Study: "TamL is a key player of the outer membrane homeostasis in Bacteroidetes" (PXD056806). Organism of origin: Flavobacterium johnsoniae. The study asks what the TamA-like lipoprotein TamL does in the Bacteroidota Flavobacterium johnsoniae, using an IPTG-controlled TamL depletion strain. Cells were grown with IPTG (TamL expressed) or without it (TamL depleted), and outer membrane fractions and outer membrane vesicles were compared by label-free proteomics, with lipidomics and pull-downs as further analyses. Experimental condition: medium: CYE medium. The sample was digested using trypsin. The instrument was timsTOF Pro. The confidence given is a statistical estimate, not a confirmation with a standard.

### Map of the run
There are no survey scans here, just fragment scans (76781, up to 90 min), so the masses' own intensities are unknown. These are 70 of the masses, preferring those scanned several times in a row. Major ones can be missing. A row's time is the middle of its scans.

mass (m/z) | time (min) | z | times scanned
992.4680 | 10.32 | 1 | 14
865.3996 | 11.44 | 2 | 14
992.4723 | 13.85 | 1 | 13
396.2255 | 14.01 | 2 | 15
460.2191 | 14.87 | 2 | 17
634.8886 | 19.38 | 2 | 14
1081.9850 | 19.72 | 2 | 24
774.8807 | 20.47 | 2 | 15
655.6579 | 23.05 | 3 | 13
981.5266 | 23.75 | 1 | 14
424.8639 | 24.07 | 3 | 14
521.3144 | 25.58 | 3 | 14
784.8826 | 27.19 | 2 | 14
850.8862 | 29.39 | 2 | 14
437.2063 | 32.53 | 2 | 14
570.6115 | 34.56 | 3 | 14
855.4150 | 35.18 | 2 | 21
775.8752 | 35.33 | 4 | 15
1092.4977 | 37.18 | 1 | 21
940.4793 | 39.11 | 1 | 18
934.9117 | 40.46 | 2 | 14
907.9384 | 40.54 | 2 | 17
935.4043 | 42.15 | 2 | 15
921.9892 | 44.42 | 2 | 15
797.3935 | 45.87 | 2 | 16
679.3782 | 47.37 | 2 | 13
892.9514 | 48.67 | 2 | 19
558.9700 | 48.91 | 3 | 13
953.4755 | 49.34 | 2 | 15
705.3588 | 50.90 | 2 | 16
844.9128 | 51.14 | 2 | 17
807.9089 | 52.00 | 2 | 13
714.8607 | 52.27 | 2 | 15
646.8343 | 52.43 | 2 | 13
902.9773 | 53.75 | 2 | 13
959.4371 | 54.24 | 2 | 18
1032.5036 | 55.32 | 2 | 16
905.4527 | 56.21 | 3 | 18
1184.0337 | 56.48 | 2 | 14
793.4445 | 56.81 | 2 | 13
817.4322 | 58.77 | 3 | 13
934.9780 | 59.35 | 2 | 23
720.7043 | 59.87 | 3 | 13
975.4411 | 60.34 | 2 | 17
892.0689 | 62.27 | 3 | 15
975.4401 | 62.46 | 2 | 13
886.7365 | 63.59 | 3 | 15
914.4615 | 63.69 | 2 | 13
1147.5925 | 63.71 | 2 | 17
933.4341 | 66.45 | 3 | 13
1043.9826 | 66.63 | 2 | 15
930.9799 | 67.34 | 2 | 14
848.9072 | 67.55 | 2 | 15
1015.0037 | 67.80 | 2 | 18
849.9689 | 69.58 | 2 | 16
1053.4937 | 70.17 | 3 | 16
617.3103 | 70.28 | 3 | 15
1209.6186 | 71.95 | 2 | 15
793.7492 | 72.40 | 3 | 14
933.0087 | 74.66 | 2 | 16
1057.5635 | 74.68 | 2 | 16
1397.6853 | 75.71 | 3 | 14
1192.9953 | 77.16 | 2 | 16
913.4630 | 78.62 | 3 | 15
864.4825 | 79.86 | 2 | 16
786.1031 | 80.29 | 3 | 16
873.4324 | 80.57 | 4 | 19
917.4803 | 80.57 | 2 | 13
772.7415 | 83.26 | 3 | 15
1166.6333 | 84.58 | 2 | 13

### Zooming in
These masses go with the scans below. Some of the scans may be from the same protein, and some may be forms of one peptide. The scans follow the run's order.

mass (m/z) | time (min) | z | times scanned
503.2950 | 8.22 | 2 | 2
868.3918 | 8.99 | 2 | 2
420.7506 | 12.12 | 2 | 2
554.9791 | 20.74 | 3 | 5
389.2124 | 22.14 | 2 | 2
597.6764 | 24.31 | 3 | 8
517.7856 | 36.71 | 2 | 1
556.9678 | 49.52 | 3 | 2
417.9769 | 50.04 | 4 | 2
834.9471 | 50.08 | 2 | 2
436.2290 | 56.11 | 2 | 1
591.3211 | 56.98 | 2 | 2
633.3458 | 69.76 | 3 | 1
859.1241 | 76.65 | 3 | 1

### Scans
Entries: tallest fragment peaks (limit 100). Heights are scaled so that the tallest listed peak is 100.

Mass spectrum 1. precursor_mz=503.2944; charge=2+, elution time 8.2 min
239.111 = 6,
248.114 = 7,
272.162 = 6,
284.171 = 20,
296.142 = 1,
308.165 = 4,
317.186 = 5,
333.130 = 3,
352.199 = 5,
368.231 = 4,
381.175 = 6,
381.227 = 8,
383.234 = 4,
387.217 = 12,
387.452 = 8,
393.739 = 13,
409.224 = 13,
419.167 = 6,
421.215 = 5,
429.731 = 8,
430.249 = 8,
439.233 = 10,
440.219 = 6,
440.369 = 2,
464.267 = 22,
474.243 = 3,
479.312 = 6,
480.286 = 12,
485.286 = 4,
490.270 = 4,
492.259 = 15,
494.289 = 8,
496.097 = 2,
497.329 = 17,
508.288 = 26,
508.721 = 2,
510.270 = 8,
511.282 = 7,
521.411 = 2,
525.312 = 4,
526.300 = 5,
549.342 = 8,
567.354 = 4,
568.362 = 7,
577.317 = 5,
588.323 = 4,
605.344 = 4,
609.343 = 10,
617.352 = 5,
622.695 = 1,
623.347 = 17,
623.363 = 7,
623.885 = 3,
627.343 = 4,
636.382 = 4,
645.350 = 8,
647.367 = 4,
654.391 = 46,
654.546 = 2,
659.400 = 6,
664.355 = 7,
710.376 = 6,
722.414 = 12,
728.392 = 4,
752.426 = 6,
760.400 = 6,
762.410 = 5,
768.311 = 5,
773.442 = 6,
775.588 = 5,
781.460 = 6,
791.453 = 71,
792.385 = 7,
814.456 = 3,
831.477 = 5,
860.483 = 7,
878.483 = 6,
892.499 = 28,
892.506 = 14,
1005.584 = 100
Candidate: LTHSALVHK
Est. probability: 0.99
Source protein: Large ribosomal subunit protein bL35 (rpmI, A5FP03)
Fragment matches: 284.171 -> y2 | 383.234 -> y3 | 567.354 -> y5 | 654.391 -> y6 | 791.453 -> y7 | 892.499 -> y8 | 352.199 -> b3 | 439.233 -> b4 | 510.270 -> b5 | 623.347 -> b6 | 722.414 -> b7 | 430.249 -> b8 2+ | 636.382 -> y6-H2O | 773.442 -> y7-H2O | 387.217 -> y7-H2O 2+ | 421.215 -> b4-H2O | 492.259 -> b5-H2O | 605.344 -> b6-H2O | 494.289 -> prec-H2O 2+ | 1005.584 -> prec | 272.162 -> SAL internal

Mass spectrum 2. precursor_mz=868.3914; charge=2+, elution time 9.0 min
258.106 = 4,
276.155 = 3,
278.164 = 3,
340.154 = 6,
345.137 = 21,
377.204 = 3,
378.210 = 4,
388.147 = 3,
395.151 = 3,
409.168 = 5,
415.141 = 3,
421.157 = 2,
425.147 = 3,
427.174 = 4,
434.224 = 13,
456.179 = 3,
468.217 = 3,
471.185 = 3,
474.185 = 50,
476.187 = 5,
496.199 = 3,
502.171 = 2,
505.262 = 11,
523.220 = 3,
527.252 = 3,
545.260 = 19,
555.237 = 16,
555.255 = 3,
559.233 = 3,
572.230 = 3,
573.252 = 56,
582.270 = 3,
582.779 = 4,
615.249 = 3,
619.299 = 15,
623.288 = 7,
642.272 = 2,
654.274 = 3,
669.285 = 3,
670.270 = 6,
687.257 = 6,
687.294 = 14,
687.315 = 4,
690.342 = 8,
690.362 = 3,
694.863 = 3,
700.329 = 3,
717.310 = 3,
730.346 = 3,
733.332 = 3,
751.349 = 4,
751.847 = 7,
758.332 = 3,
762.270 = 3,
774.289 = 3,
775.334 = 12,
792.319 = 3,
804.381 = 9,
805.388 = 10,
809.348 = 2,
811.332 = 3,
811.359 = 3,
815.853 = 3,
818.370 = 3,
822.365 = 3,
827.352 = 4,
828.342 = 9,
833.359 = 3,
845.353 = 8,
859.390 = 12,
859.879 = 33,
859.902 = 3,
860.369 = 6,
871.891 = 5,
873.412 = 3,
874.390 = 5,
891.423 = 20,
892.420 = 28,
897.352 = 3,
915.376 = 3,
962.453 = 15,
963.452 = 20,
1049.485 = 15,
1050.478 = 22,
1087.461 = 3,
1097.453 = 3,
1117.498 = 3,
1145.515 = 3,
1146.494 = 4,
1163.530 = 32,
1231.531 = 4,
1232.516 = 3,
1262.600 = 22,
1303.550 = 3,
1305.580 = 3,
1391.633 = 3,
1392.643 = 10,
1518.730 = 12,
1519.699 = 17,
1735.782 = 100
Candidate: SEQEVNSASNANAGTEK
Est. probability: 0.99
Source protein: Aminopeptidase N-like protein peptidase family M1 (Fjoh_3437, A5FEB2)
Fragment matches: 276.155 -> y2 | 377.204 -> y3 | 434.224 -> y4 | 505.262 -> y5 | 619.299 -> y6 | 690.342 -> y7 | 804.381 -> y8 | 891.423 -> y9 | 962.453 -> y10 | 1049.485 -> y11 | 1163.530 -> y12 | 582.270 -> y12 2+ | 1262.600 -> y13 | 1391.633 -> y14 | 1519.699 -> y15 | 345.137 -> b3 | 474.185 -> b4 | 573.252 -> b5 | 687.294 -> b6 | 1231.531 -> b12 | 873.412 -> y9-H2O | 874.390 -> y9-NH3 | 1145.515 -> y12-H2O | 1146.494 -> y12-NH3 | 623.288 -> y13-NH3 2+ | 687.315 -> y14-H2O 2+ | 751.349 -> y15-H2O 2+ | 751.847 -> y15-NH3 2+ | 555.237 -> b5-H2O | 669.285 -> b6-H2O | 670.270 -> b6-NH3 | 827.352 -> b8-H2O | 828.342 -> b8-NH3 | 915.376 -> b9-NH3 | 545.260 -> a5 | 859.390 -> prec-H2O 2+ | 859.879 -> prec-NH3 2+ | 1735.782 -> prec

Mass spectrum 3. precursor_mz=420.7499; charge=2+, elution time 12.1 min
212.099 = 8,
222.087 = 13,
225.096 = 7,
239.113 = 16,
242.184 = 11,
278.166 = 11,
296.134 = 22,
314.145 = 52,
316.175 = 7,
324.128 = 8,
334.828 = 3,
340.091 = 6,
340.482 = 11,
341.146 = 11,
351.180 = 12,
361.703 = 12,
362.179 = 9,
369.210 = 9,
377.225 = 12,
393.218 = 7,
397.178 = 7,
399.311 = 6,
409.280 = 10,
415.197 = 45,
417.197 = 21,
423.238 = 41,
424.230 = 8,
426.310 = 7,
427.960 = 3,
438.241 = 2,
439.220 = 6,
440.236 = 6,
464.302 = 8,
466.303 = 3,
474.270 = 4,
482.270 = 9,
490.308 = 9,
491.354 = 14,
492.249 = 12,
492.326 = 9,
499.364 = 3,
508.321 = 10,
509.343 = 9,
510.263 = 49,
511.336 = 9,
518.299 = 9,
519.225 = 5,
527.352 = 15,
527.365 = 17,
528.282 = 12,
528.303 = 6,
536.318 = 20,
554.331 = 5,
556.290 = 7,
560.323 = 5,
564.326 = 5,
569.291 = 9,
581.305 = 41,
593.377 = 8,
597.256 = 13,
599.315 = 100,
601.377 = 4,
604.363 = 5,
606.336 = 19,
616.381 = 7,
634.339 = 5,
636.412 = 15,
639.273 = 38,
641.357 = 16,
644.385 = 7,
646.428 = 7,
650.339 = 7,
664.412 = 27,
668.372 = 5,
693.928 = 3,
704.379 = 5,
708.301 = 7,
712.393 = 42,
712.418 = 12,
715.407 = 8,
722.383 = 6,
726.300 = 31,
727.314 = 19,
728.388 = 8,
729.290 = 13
Candidate: KLALTHSA
Est. probability: 0.99
Source protein: Large ribosomal subunit protein bL35 (rpmI, A5FP03)
Fragment matches: 314.145 -> y3 | 415.197 -> y4 | 528.282 -> y5 | 599.315 -> y6 | 712.393 -> y7 | 242.184 -> b2 | 426.310 -> b4 | 527.352 -> b5 | 664.412 -> b6 | 296.134 -> y3-H2O | 397.178 -> y4-H2O | 510.263 -> y5-H2O | 581.305 -> y6-H2O | 409.280 -> b4-NH3 | 509.343 -> b5-H2O | 423.238 -> ALTH internal

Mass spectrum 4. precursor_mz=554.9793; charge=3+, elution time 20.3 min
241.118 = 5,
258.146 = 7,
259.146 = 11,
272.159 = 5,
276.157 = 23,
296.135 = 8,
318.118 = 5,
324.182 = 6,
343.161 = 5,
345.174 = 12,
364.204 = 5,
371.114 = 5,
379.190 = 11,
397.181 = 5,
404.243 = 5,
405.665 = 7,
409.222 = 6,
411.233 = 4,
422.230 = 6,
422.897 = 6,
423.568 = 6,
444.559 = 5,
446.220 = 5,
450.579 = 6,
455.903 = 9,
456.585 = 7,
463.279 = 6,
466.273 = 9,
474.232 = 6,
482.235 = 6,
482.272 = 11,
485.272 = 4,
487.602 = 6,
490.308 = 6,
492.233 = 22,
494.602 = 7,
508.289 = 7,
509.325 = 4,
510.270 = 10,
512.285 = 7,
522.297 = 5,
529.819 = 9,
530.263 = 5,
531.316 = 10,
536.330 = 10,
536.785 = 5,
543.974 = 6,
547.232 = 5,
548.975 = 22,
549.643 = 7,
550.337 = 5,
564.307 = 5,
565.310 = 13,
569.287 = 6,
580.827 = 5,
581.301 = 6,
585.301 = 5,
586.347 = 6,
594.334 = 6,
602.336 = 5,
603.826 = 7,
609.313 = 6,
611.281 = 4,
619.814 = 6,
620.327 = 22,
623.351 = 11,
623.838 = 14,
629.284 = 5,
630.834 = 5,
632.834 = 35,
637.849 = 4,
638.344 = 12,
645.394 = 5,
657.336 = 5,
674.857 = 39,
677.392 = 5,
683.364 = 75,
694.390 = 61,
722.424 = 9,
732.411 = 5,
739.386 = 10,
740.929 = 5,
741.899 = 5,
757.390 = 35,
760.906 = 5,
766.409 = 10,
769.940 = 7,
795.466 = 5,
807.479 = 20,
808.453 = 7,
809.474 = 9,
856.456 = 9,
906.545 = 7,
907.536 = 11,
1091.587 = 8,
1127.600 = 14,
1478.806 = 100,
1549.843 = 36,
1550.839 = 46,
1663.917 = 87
Candidate: LALTHSALVHKTDEK
Est. probability: 0.99
Source protein: Large ribosomal subunit protein bL35 (rpmI, A5FP03)
Fragment matches: 276.157 -> y2 | 492.233 -> y4 | 620.327 -> y5 | 757.390 -> y6 | 379.190 -> y6 2+ | 856.456 -> y7 | 485.272 -> y8 2+ | 1127.600 -> y10 | 564.307 -> y10 2+ | 632.834 -> y11 2+ | 683.364 -> y12 2+ | 1478.806 -> y13 | 1549.843 -> y14 | 536.330 -> b5 | 623.351 -> b6 | 694.390 -> b7 | 807.479 -> b8 | 404.243 -> b8 2+ | 906.545 -> b9 | 522.297 -> b10 2+ | 586.347 -> b11 2+ | 258.146 -> y2-H2O | 739.386 -> y6-H2O | 512.285 -> y9-NH3 2+ | 623.838 -> y11-H2O 2+ | 674.857 -> y12-NH3 2+ | 766.409 -> y14-H2O 2+ | 548.975 -> prec-H2O 3+ | 296.135 -> HSA internal | 409.222 -> HSAL internal | 482.235 -> HKTD internal | 1550.839 -> y14 M+1

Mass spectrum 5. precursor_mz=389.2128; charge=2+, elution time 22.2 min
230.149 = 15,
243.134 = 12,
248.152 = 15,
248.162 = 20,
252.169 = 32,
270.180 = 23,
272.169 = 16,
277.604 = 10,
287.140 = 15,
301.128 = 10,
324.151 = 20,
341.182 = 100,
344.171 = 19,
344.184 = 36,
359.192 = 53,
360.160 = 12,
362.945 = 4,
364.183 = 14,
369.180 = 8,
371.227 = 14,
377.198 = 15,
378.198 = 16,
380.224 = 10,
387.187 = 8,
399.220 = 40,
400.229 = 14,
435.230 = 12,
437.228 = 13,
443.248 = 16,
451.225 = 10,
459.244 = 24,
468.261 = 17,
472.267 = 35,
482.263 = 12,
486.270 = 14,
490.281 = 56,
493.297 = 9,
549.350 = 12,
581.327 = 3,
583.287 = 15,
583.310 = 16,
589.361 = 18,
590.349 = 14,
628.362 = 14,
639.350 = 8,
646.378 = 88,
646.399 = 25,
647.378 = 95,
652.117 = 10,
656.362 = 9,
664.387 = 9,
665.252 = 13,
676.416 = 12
Candidate: MGVLETK
Est. probability: 0.99
Source protein: Aminopeptidase N-like protein peptidase family M1 (Fjoh_3437, A5FEB2)
Fragment matches: 248.162 -> y2 | 377.198 -> y3 | 490.281 -> y4 | 589.361 -> y5 | 646.378 -> y6 | 230.149 -> y2-H2O | 359.192 -> y3-H2O | 628.362 -> y6-H2O | 270.180 -> GVL internal | 344.184 -> LET internal | 443.248 -> VLET internal

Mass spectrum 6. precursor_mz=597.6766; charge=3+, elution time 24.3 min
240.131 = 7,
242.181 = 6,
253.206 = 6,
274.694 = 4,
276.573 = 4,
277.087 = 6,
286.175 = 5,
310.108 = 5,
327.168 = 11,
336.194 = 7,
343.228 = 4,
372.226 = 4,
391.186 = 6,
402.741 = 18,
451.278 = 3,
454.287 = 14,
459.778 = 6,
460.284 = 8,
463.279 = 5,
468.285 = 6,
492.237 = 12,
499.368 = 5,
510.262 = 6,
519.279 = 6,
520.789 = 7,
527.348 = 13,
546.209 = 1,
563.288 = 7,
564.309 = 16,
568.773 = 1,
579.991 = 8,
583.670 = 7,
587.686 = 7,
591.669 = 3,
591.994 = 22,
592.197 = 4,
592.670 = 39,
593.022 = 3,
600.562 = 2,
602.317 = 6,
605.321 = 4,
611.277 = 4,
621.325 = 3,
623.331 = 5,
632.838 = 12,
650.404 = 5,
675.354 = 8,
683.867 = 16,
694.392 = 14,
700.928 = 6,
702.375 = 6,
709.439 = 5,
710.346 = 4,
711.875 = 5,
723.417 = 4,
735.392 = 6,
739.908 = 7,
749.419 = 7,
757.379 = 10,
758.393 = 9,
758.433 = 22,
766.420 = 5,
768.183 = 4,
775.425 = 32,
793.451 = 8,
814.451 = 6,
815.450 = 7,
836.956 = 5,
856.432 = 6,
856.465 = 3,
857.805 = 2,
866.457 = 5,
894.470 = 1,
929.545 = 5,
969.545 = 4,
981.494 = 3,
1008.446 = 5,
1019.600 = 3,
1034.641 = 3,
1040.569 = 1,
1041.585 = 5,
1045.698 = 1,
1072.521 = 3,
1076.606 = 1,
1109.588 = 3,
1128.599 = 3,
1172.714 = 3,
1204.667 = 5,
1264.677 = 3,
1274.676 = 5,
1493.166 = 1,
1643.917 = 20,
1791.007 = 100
Relative to scan 4, the neutral mass is about 128.09 Da heavier. The peaks in common include scan 4's y4, y6, y7, y10 2+ and y11 2+. Shifted by that mass, divided by the ion's charge: that scan's b8 2+ to 468.285 (b9 2+ here), b9 to 1034.641 (b10 here), b11 2+ to 650.404 (b12 2+ here).
Candidate: KLALTHSALVHKTDEK
Est. probability: 0.99
Source protein: Large ribosomal subunit protein bL35 (rpmI, A5FP03)
Fragment matches: 391.186 -> y3 | 492.237 -> y4 | 757.379 -> y6 | 856.465 -> y7 | 969.545 -> y8 | 1040.569 -> y9 | 520.789 -> y9 2+ | 564.309 -> y10 2+ | 1264.677 -> y11 | 632.838 -> y11 2+ | 739.908 -> y13 2+ | 775.425 -> y14 2+ | 242.181 -> b2 | 527.348 -> b5 | 468.285 -> b9 2+ | 1034.641 -> b10 | 650.404 -> b12 2+ | 700.928 -> b13 2+ | 758.433 -> b14 2+ | 602.317 -> y5-H2O | 1109.588 -> y10-H2O | 766.420 -> y14-H2O 2+ | 402.741 -> b8-H2O 2+ | 459.778 -> b9-NH3 2+ | 749.419 -> b14-H2O 2+ | 814.451 -> b15-NH3 2+ | 591.669 -> prec-H2O 3+ | 591.994 -> prec-NH3 3+ | 286.175 -> ALT internal

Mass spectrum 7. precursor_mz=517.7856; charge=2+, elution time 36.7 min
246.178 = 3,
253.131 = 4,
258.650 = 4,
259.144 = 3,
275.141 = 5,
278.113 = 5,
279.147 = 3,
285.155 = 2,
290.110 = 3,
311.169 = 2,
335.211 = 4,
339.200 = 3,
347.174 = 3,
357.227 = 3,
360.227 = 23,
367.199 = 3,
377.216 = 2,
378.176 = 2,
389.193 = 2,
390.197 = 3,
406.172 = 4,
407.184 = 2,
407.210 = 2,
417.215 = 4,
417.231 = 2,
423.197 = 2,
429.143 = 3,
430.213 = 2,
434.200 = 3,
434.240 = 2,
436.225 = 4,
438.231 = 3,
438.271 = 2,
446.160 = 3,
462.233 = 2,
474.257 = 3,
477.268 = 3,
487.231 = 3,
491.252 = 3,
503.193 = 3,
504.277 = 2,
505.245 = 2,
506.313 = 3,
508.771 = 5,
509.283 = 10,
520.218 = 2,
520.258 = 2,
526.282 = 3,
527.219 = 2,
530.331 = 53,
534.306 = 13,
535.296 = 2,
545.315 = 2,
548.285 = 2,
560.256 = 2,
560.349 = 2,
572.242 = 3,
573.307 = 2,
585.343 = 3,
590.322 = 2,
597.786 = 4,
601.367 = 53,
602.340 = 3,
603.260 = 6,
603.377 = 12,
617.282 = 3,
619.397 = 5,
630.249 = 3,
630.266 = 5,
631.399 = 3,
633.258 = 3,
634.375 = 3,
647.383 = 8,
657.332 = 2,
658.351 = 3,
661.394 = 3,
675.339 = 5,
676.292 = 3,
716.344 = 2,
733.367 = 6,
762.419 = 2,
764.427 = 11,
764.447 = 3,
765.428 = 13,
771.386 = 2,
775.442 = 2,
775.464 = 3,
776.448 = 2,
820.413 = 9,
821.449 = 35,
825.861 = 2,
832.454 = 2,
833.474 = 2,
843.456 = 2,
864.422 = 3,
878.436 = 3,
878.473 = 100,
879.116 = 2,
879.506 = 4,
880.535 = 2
Candidate: GVGGYAGINVK
Est. probability: 0.99
Source protein: Outer membrane protein beta-barrel domain-containing protein (Fjoh_1789, A5FIZ8)
Fragment matches: 246.178 -> y2 | 360.227 -> y3 | 530.331 -> y5 | 601.367 -> y6 | 764.427 -> y7 | 821.449 -> y8 | 878.473 -> y9 | 434.200 -> b5 | 505.245 -> b6 | 675.339 -> b8 | 253.131 -> b4-H2O | 487.231 -> b6-H2O | 657.332 -> b8-H2O | 771.386 -> b9-H2O | 508.771 -> prec-H2O 2+ | 278.113 -> GGY internal | 285.155 -> GIN internal

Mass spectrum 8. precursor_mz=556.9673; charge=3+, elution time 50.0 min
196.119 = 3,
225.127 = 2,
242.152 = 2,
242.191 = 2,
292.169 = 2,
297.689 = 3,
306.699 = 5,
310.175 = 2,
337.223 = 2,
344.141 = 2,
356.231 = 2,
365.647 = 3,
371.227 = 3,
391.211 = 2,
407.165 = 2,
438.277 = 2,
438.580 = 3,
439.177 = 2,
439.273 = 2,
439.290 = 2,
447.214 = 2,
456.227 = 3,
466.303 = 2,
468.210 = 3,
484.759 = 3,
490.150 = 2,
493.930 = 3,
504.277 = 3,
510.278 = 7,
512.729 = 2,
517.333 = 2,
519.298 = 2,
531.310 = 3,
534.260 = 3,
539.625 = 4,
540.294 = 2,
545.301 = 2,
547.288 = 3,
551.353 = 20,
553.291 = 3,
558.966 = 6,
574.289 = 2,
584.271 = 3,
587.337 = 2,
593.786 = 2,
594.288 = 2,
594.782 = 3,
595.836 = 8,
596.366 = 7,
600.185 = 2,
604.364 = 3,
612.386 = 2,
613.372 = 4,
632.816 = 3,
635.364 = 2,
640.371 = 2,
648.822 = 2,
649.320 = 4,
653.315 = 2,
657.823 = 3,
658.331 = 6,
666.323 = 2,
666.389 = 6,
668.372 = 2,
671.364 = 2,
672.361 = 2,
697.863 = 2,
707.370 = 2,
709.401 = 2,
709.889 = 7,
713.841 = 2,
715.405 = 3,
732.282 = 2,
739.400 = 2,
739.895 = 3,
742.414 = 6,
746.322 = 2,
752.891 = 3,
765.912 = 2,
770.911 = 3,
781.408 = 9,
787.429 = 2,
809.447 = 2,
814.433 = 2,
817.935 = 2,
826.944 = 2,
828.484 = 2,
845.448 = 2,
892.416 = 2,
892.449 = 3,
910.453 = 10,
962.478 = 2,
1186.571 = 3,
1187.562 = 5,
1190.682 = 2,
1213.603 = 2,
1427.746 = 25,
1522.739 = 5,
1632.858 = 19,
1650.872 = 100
Candidate: QILKFEEDDLKYK
Est. probability: 0.99
Source protein: Outer membrane protein beta-barrel domain-containing protein (Fjoh_1789, A5FIZ8)
Fragment matches: 310.175 -> y2 | 438.277 -> y3 | 551.353 -> y4 | 666.389 -> y5 | 781.408 -> y6 | 391.211 -> y6 2+ | 910.453 -> y7 | 1186.571 -> y9 | 593.786 -> y9 2+ | 657.823 -> y10 2+ | 1427.746 -> y11 | 770.911 -> y12 2+ | 242.152 -> b2 | 892.449 -> y7-H2O | 447.214 -> y7-NH3 2+ | 648.822 -> y10-H2O 2+ | 649.320 -> y10-NH3 2+ | 225.127 -> b2-NH3 | 337.223 -> b3-H2O | 466.303 -> b4-NH3 | 612.386 -> b5-H2O | 613.372 -> b5-NH3 | 306.699 -> b5-H2O 2+ | 742.414 -> b6-NH3 | 1213.603 -> b10-H2O | 671.364 -> b11-H2O 2+ | 752.891 -> b12-H2O 2+ | 534.260 -> KFEE internal | 594.288 -> y9 2+ M+1

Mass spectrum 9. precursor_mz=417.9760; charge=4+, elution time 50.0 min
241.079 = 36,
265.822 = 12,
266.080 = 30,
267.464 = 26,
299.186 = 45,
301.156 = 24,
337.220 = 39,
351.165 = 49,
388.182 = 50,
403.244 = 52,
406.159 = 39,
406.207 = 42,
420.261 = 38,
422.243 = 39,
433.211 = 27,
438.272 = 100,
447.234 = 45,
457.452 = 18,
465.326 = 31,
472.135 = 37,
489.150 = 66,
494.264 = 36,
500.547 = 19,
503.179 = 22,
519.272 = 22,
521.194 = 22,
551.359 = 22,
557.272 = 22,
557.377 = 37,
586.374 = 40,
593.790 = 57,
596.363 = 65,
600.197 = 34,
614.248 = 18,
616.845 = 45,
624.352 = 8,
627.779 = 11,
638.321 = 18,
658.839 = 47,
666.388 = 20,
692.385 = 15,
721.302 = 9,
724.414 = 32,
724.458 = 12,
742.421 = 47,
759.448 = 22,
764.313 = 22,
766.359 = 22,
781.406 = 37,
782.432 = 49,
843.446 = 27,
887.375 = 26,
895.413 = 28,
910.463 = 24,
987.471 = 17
The same neutral mass as scan 8, in a different charge state and at about the same time. The peaks in common include that scan's y3, y4, y5, y6, y7 and y9 2+.
Candidate: QILKFEEDDLKYK
Est. probability: 0.99
Source protein: Outer membrane protein beta-barrel domain-containing protein (Fjoh_1789, A5FIZ8)
Fragment matches: 438.272 -> y3 | 551.359 -> y4 | 666.388 -> y5 | 781.406 -> y6 | 910.463 -> y7 | 593.790 -> y9 2+ | 759.448 -> b6 | 420.261 -> y3-H2O | 337.220 -> b3-H2O | 465.326 -> b4-H2O | 742.421 -> b6-NH3 | 489.150 -> EEDD internal | 521.194 -> FEED internal

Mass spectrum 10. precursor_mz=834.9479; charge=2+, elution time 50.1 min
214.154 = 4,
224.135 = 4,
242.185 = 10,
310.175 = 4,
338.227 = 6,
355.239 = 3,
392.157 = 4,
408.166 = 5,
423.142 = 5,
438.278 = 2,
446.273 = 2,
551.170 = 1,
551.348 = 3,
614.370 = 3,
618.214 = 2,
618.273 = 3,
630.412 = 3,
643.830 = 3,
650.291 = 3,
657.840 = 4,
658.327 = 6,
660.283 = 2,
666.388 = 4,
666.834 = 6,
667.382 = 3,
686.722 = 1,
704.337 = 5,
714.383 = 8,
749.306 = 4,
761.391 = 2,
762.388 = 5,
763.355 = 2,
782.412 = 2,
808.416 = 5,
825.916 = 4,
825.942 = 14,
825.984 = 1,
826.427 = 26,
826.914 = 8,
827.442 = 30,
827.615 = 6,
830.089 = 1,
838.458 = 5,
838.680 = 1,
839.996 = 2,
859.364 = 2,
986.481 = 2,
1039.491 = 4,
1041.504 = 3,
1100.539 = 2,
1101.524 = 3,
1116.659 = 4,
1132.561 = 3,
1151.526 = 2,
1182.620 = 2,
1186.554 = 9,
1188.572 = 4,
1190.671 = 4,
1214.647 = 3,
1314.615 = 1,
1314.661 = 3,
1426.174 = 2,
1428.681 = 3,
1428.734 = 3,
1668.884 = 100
The same neutral mass as scan 8, in a different charge state and at about the same time. Shared peaks include that scan's y2, y3, y4, y5 and y9.
Candidate: QILKFEEDDLKYK
Est. probability: 0.99
Source protein: Outer membrane protein beta-barrel domain-containing protein (Fjoh_1789, A5FIZ8)
Fragment matches: 310.175 -> y2 | 438.278 -> y3 | 551.348 -> y4 | 666.388 -> y5 | 1039.491 -> y8 | 1186.554 -> y9 | 1314.661 -> y10 | 657.840 -> y10 2+ | 714.383 -> y11 2+ | 355.239 -> b3 | 630.412 -> b5 | 224.135 -> b2-H2O | 986.481 -> b8-NH3 | 1100.539 -> b9-H2O | 1101.524 -> b9-NH3 | 214.154 -> a2 | 825.942 -> prec-H2O 2+ | 826.427 -> prec-NH3 2+ | 1668.884 -> prec

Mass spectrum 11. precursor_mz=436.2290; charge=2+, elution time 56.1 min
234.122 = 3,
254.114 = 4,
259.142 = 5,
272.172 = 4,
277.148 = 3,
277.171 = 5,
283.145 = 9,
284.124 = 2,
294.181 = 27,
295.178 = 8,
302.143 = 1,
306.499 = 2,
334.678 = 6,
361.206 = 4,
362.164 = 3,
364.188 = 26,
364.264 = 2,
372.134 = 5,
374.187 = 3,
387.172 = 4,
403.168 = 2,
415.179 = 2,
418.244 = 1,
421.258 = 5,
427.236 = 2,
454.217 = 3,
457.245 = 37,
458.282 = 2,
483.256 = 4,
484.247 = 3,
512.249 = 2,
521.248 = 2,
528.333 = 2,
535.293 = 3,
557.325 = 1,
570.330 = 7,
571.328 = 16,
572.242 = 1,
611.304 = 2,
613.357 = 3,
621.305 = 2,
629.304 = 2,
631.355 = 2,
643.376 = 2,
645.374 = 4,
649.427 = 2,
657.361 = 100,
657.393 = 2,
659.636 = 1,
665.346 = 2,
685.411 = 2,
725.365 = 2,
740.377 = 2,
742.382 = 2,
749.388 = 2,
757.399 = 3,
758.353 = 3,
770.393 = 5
Candidate: DVSLYFK
Est. probability: 0.90
Source protein: Outer membrane protein beta-barrel domain-containing protein (Fjoh_1789, A5FIZ8)
Fragment matches: 294.181 -> y2 | 457.245 -> y3 | 570.330 -> y4 | 657.361 -> y5 | 284.124 -> b3-H2O | 364.188 -> SLY internal

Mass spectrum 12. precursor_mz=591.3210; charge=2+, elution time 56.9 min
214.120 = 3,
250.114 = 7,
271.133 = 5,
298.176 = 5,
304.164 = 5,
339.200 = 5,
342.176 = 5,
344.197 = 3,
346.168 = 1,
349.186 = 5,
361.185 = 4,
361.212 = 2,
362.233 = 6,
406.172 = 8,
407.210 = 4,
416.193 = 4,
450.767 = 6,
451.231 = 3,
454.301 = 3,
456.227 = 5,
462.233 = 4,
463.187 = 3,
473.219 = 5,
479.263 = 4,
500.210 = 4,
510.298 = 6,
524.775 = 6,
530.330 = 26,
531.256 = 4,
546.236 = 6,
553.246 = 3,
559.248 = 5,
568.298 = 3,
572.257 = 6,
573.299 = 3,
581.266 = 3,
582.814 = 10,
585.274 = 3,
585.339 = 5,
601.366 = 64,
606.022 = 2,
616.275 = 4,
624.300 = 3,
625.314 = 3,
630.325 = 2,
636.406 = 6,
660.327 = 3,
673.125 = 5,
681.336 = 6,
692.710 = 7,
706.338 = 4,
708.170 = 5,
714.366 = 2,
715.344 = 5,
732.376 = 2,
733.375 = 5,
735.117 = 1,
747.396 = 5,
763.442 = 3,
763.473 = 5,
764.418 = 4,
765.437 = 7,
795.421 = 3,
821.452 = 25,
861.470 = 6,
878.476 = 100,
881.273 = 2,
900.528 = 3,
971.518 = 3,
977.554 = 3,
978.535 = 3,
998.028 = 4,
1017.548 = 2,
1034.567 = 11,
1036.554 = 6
Relative to scan 7, the neutral mass is about 147.07 Da heavier. The peaks in common include that scan's y5, y6, y7, y8 and y9. Shifted by that mass: scan 7's b5 to 581.266 (b6 here).
Candidate: FGVGGYAGINVK
Est. probability: 0.99
Source protein: Outer membrane protein beta-barrel domain-containing protein (Fjoh_1789, A5FIZ8)
Fragment matches: 530.330 -> y5 | 601.366 -> y6 | 764.418 -> y7 | 821.452 -> y8 | 878.476 -> y9 | 977.554 -> y10 | 1034.567 -> y11 | 304.164 -> b3 | 361.185 -> b4 | 581.266 -> b6 | 747.396 -> y7-NH3 | 1017.548 -> y11-NH3 | 582.814 -> prec-NH3 2+ | 214.120 -> NV internal

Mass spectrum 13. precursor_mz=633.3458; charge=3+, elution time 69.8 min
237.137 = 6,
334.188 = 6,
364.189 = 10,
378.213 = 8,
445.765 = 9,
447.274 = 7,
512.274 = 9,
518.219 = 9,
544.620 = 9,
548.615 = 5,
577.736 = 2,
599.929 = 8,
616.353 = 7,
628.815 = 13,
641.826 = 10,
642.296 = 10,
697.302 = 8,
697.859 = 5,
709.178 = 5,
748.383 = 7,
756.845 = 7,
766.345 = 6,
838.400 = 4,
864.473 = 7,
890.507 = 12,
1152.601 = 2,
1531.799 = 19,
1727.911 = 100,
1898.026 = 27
Candidate: AVPVHLEFDFTRPIEK
Est. probability: 0.75
Runners-up: other (0.25)
Source protein: Outer membrane protein beta-barrel domain-containing protein (Fjoh_1789, A5FIZ8), if the peptide is right
Fragment matches: 890.507 -> y7 | 445.765 -> y7 2+ | 1152.601 -> y9 | 697.859 -> y11 2+ | 1531.799 -> y12 | 1727.911 -> y14 | 864.473 -> y14 2+ | 628.815 -> b11 2+ | 1898.026 -> prec | 237.137 -> VH internal | 334.188 -> PVH internal | 447.274 -> PVHL internal

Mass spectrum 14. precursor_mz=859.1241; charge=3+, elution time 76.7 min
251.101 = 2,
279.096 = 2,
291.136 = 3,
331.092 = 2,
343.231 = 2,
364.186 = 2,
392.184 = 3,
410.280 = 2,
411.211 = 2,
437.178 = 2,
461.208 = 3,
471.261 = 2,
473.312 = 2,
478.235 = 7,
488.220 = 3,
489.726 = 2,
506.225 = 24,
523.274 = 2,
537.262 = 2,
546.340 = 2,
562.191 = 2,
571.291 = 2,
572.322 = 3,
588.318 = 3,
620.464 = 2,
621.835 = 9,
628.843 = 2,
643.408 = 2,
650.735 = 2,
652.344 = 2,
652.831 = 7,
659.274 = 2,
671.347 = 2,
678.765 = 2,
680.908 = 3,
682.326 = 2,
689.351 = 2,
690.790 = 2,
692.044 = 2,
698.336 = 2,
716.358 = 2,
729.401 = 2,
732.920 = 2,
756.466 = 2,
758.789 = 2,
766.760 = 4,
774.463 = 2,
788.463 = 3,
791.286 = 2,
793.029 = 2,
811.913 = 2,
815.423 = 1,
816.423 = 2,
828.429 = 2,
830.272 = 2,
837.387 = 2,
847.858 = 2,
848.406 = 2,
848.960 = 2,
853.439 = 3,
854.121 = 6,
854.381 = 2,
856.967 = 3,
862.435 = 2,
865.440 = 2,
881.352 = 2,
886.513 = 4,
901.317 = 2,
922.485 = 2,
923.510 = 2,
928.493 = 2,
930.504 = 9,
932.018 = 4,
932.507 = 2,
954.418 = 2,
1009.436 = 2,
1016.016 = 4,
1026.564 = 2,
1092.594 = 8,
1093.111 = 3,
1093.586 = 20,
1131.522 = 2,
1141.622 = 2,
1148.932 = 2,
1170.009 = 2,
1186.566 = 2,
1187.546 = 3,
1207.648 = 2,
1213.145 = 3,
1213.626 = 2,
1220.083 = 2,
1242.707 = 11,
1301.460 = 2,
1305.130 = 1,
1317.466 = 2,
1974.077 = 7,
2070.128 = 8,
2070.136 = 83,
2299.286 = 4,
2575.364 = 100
Candidate: YDLNPLFQDNLVKENNISLGLR
Est. probability: 0.90
Source protein: Outer membrane protein beta-barrel domain-containing protein (Fjoh_1789, A5FIZ8)
Fragment matches: 886.513 -> y8 | 572.322 -> y10 2+ | 1242.707 -> y11 | 856.967 -> y15 2+ | 930.504 -> y16 2+ | 2070.136 -> y18 | 1092.594 -> y19 2+ | 279.096 -> b2 | 392.184 -> b3 | 506.225 -> b4 | 716.358 -> b6 | 1016.016 -> b17 2+ | 1026.564 -> y18-H2O 2+ | 488.220 -> b4-H2O | 251.101 -> a2 | 364.186 -> a3 | 853.439 -> prec-NH3 3+ | 2575.364 -> prec

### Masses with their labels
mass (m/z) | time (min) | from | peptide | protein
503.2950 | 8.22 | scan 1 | LTHSALVHK | rpmI
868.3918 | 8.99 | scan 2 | SEQEVNSASNANAGTEK | Aminopeptidase N-like protein peptidase family M1 (A5FEB2)
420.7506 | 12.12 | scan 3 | KLALTHSA | rpmI
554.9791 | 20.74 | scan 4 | LALTHSALVHKTDEK | rpmI
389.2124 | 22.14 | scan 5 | MGVLETK | Aminopeptidase N-like protein peptidase family M1 (A5FEB2)
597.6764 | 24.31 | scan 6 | KLALTHSALVHKTDEK | rpmI
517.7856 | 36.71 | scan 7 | GVGGYAGINVK | Outer membrane protein beta-barrel domain-containing protein (A5FIZ8)
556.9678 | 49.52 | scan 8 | QILKFEEDDLKYK | Outer membrane protein beta-barrel domain-containing protein (A5FIZ8)
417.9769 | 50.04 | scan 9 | QILKFEEDDLKYK | Outer membrane protein beta-barrel domain-containing protein (A5FIZ8)
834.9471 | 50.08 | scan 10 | QILKFEEDDLKYK | Outer membrane protein beta-barrel domain-containing protein (A5FIZ8)
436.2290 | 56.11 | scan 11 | DVSLYFK | Outer membrane protein beta-barrel domain-containing protein (A5FIZ8)
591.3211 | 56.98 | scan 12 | FGVGGYAGINVK | Outer membrane protein beta-barrel domain-containing protein (A5FIZ8)
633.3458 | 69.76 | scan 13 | AVPVHLEFDFTRPIEK (uncertain) | Outer membrane protein beta-barrel domain-containing protein (A5FIZ8), if the peptide is right
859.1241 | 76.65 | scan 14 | YDLNPLFQDNLVKENNISLGLR | Outer membrane protein beta-barrel domain-containing protein (A5FIZ8)

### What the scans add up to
- Scans 1, 3, 4 and 6: 4 peptides of Large ribosomal subunit protein bL35 (rpmI, A5FP03). These scans cover residues 41-56 of its 65 residues.
- Scans 2 and 5: 2 peptides of Aminopeptidase N-like protein peptidase family M1 (Fjoh_3437, A5FEB2). These scans cover residues 204-210 and 298-314 of its 756 residues.
- Scans 7, 8, 9, 10, 11, 12 and 14: 5 peptides of Outer membrane protein beta-barrel domain-containing protein (Fjoh_1789, A5FIZ8). These scans cover residues 260-271, 274-286 and 310-338 of its 342 residues. Scan 13 may belong here too.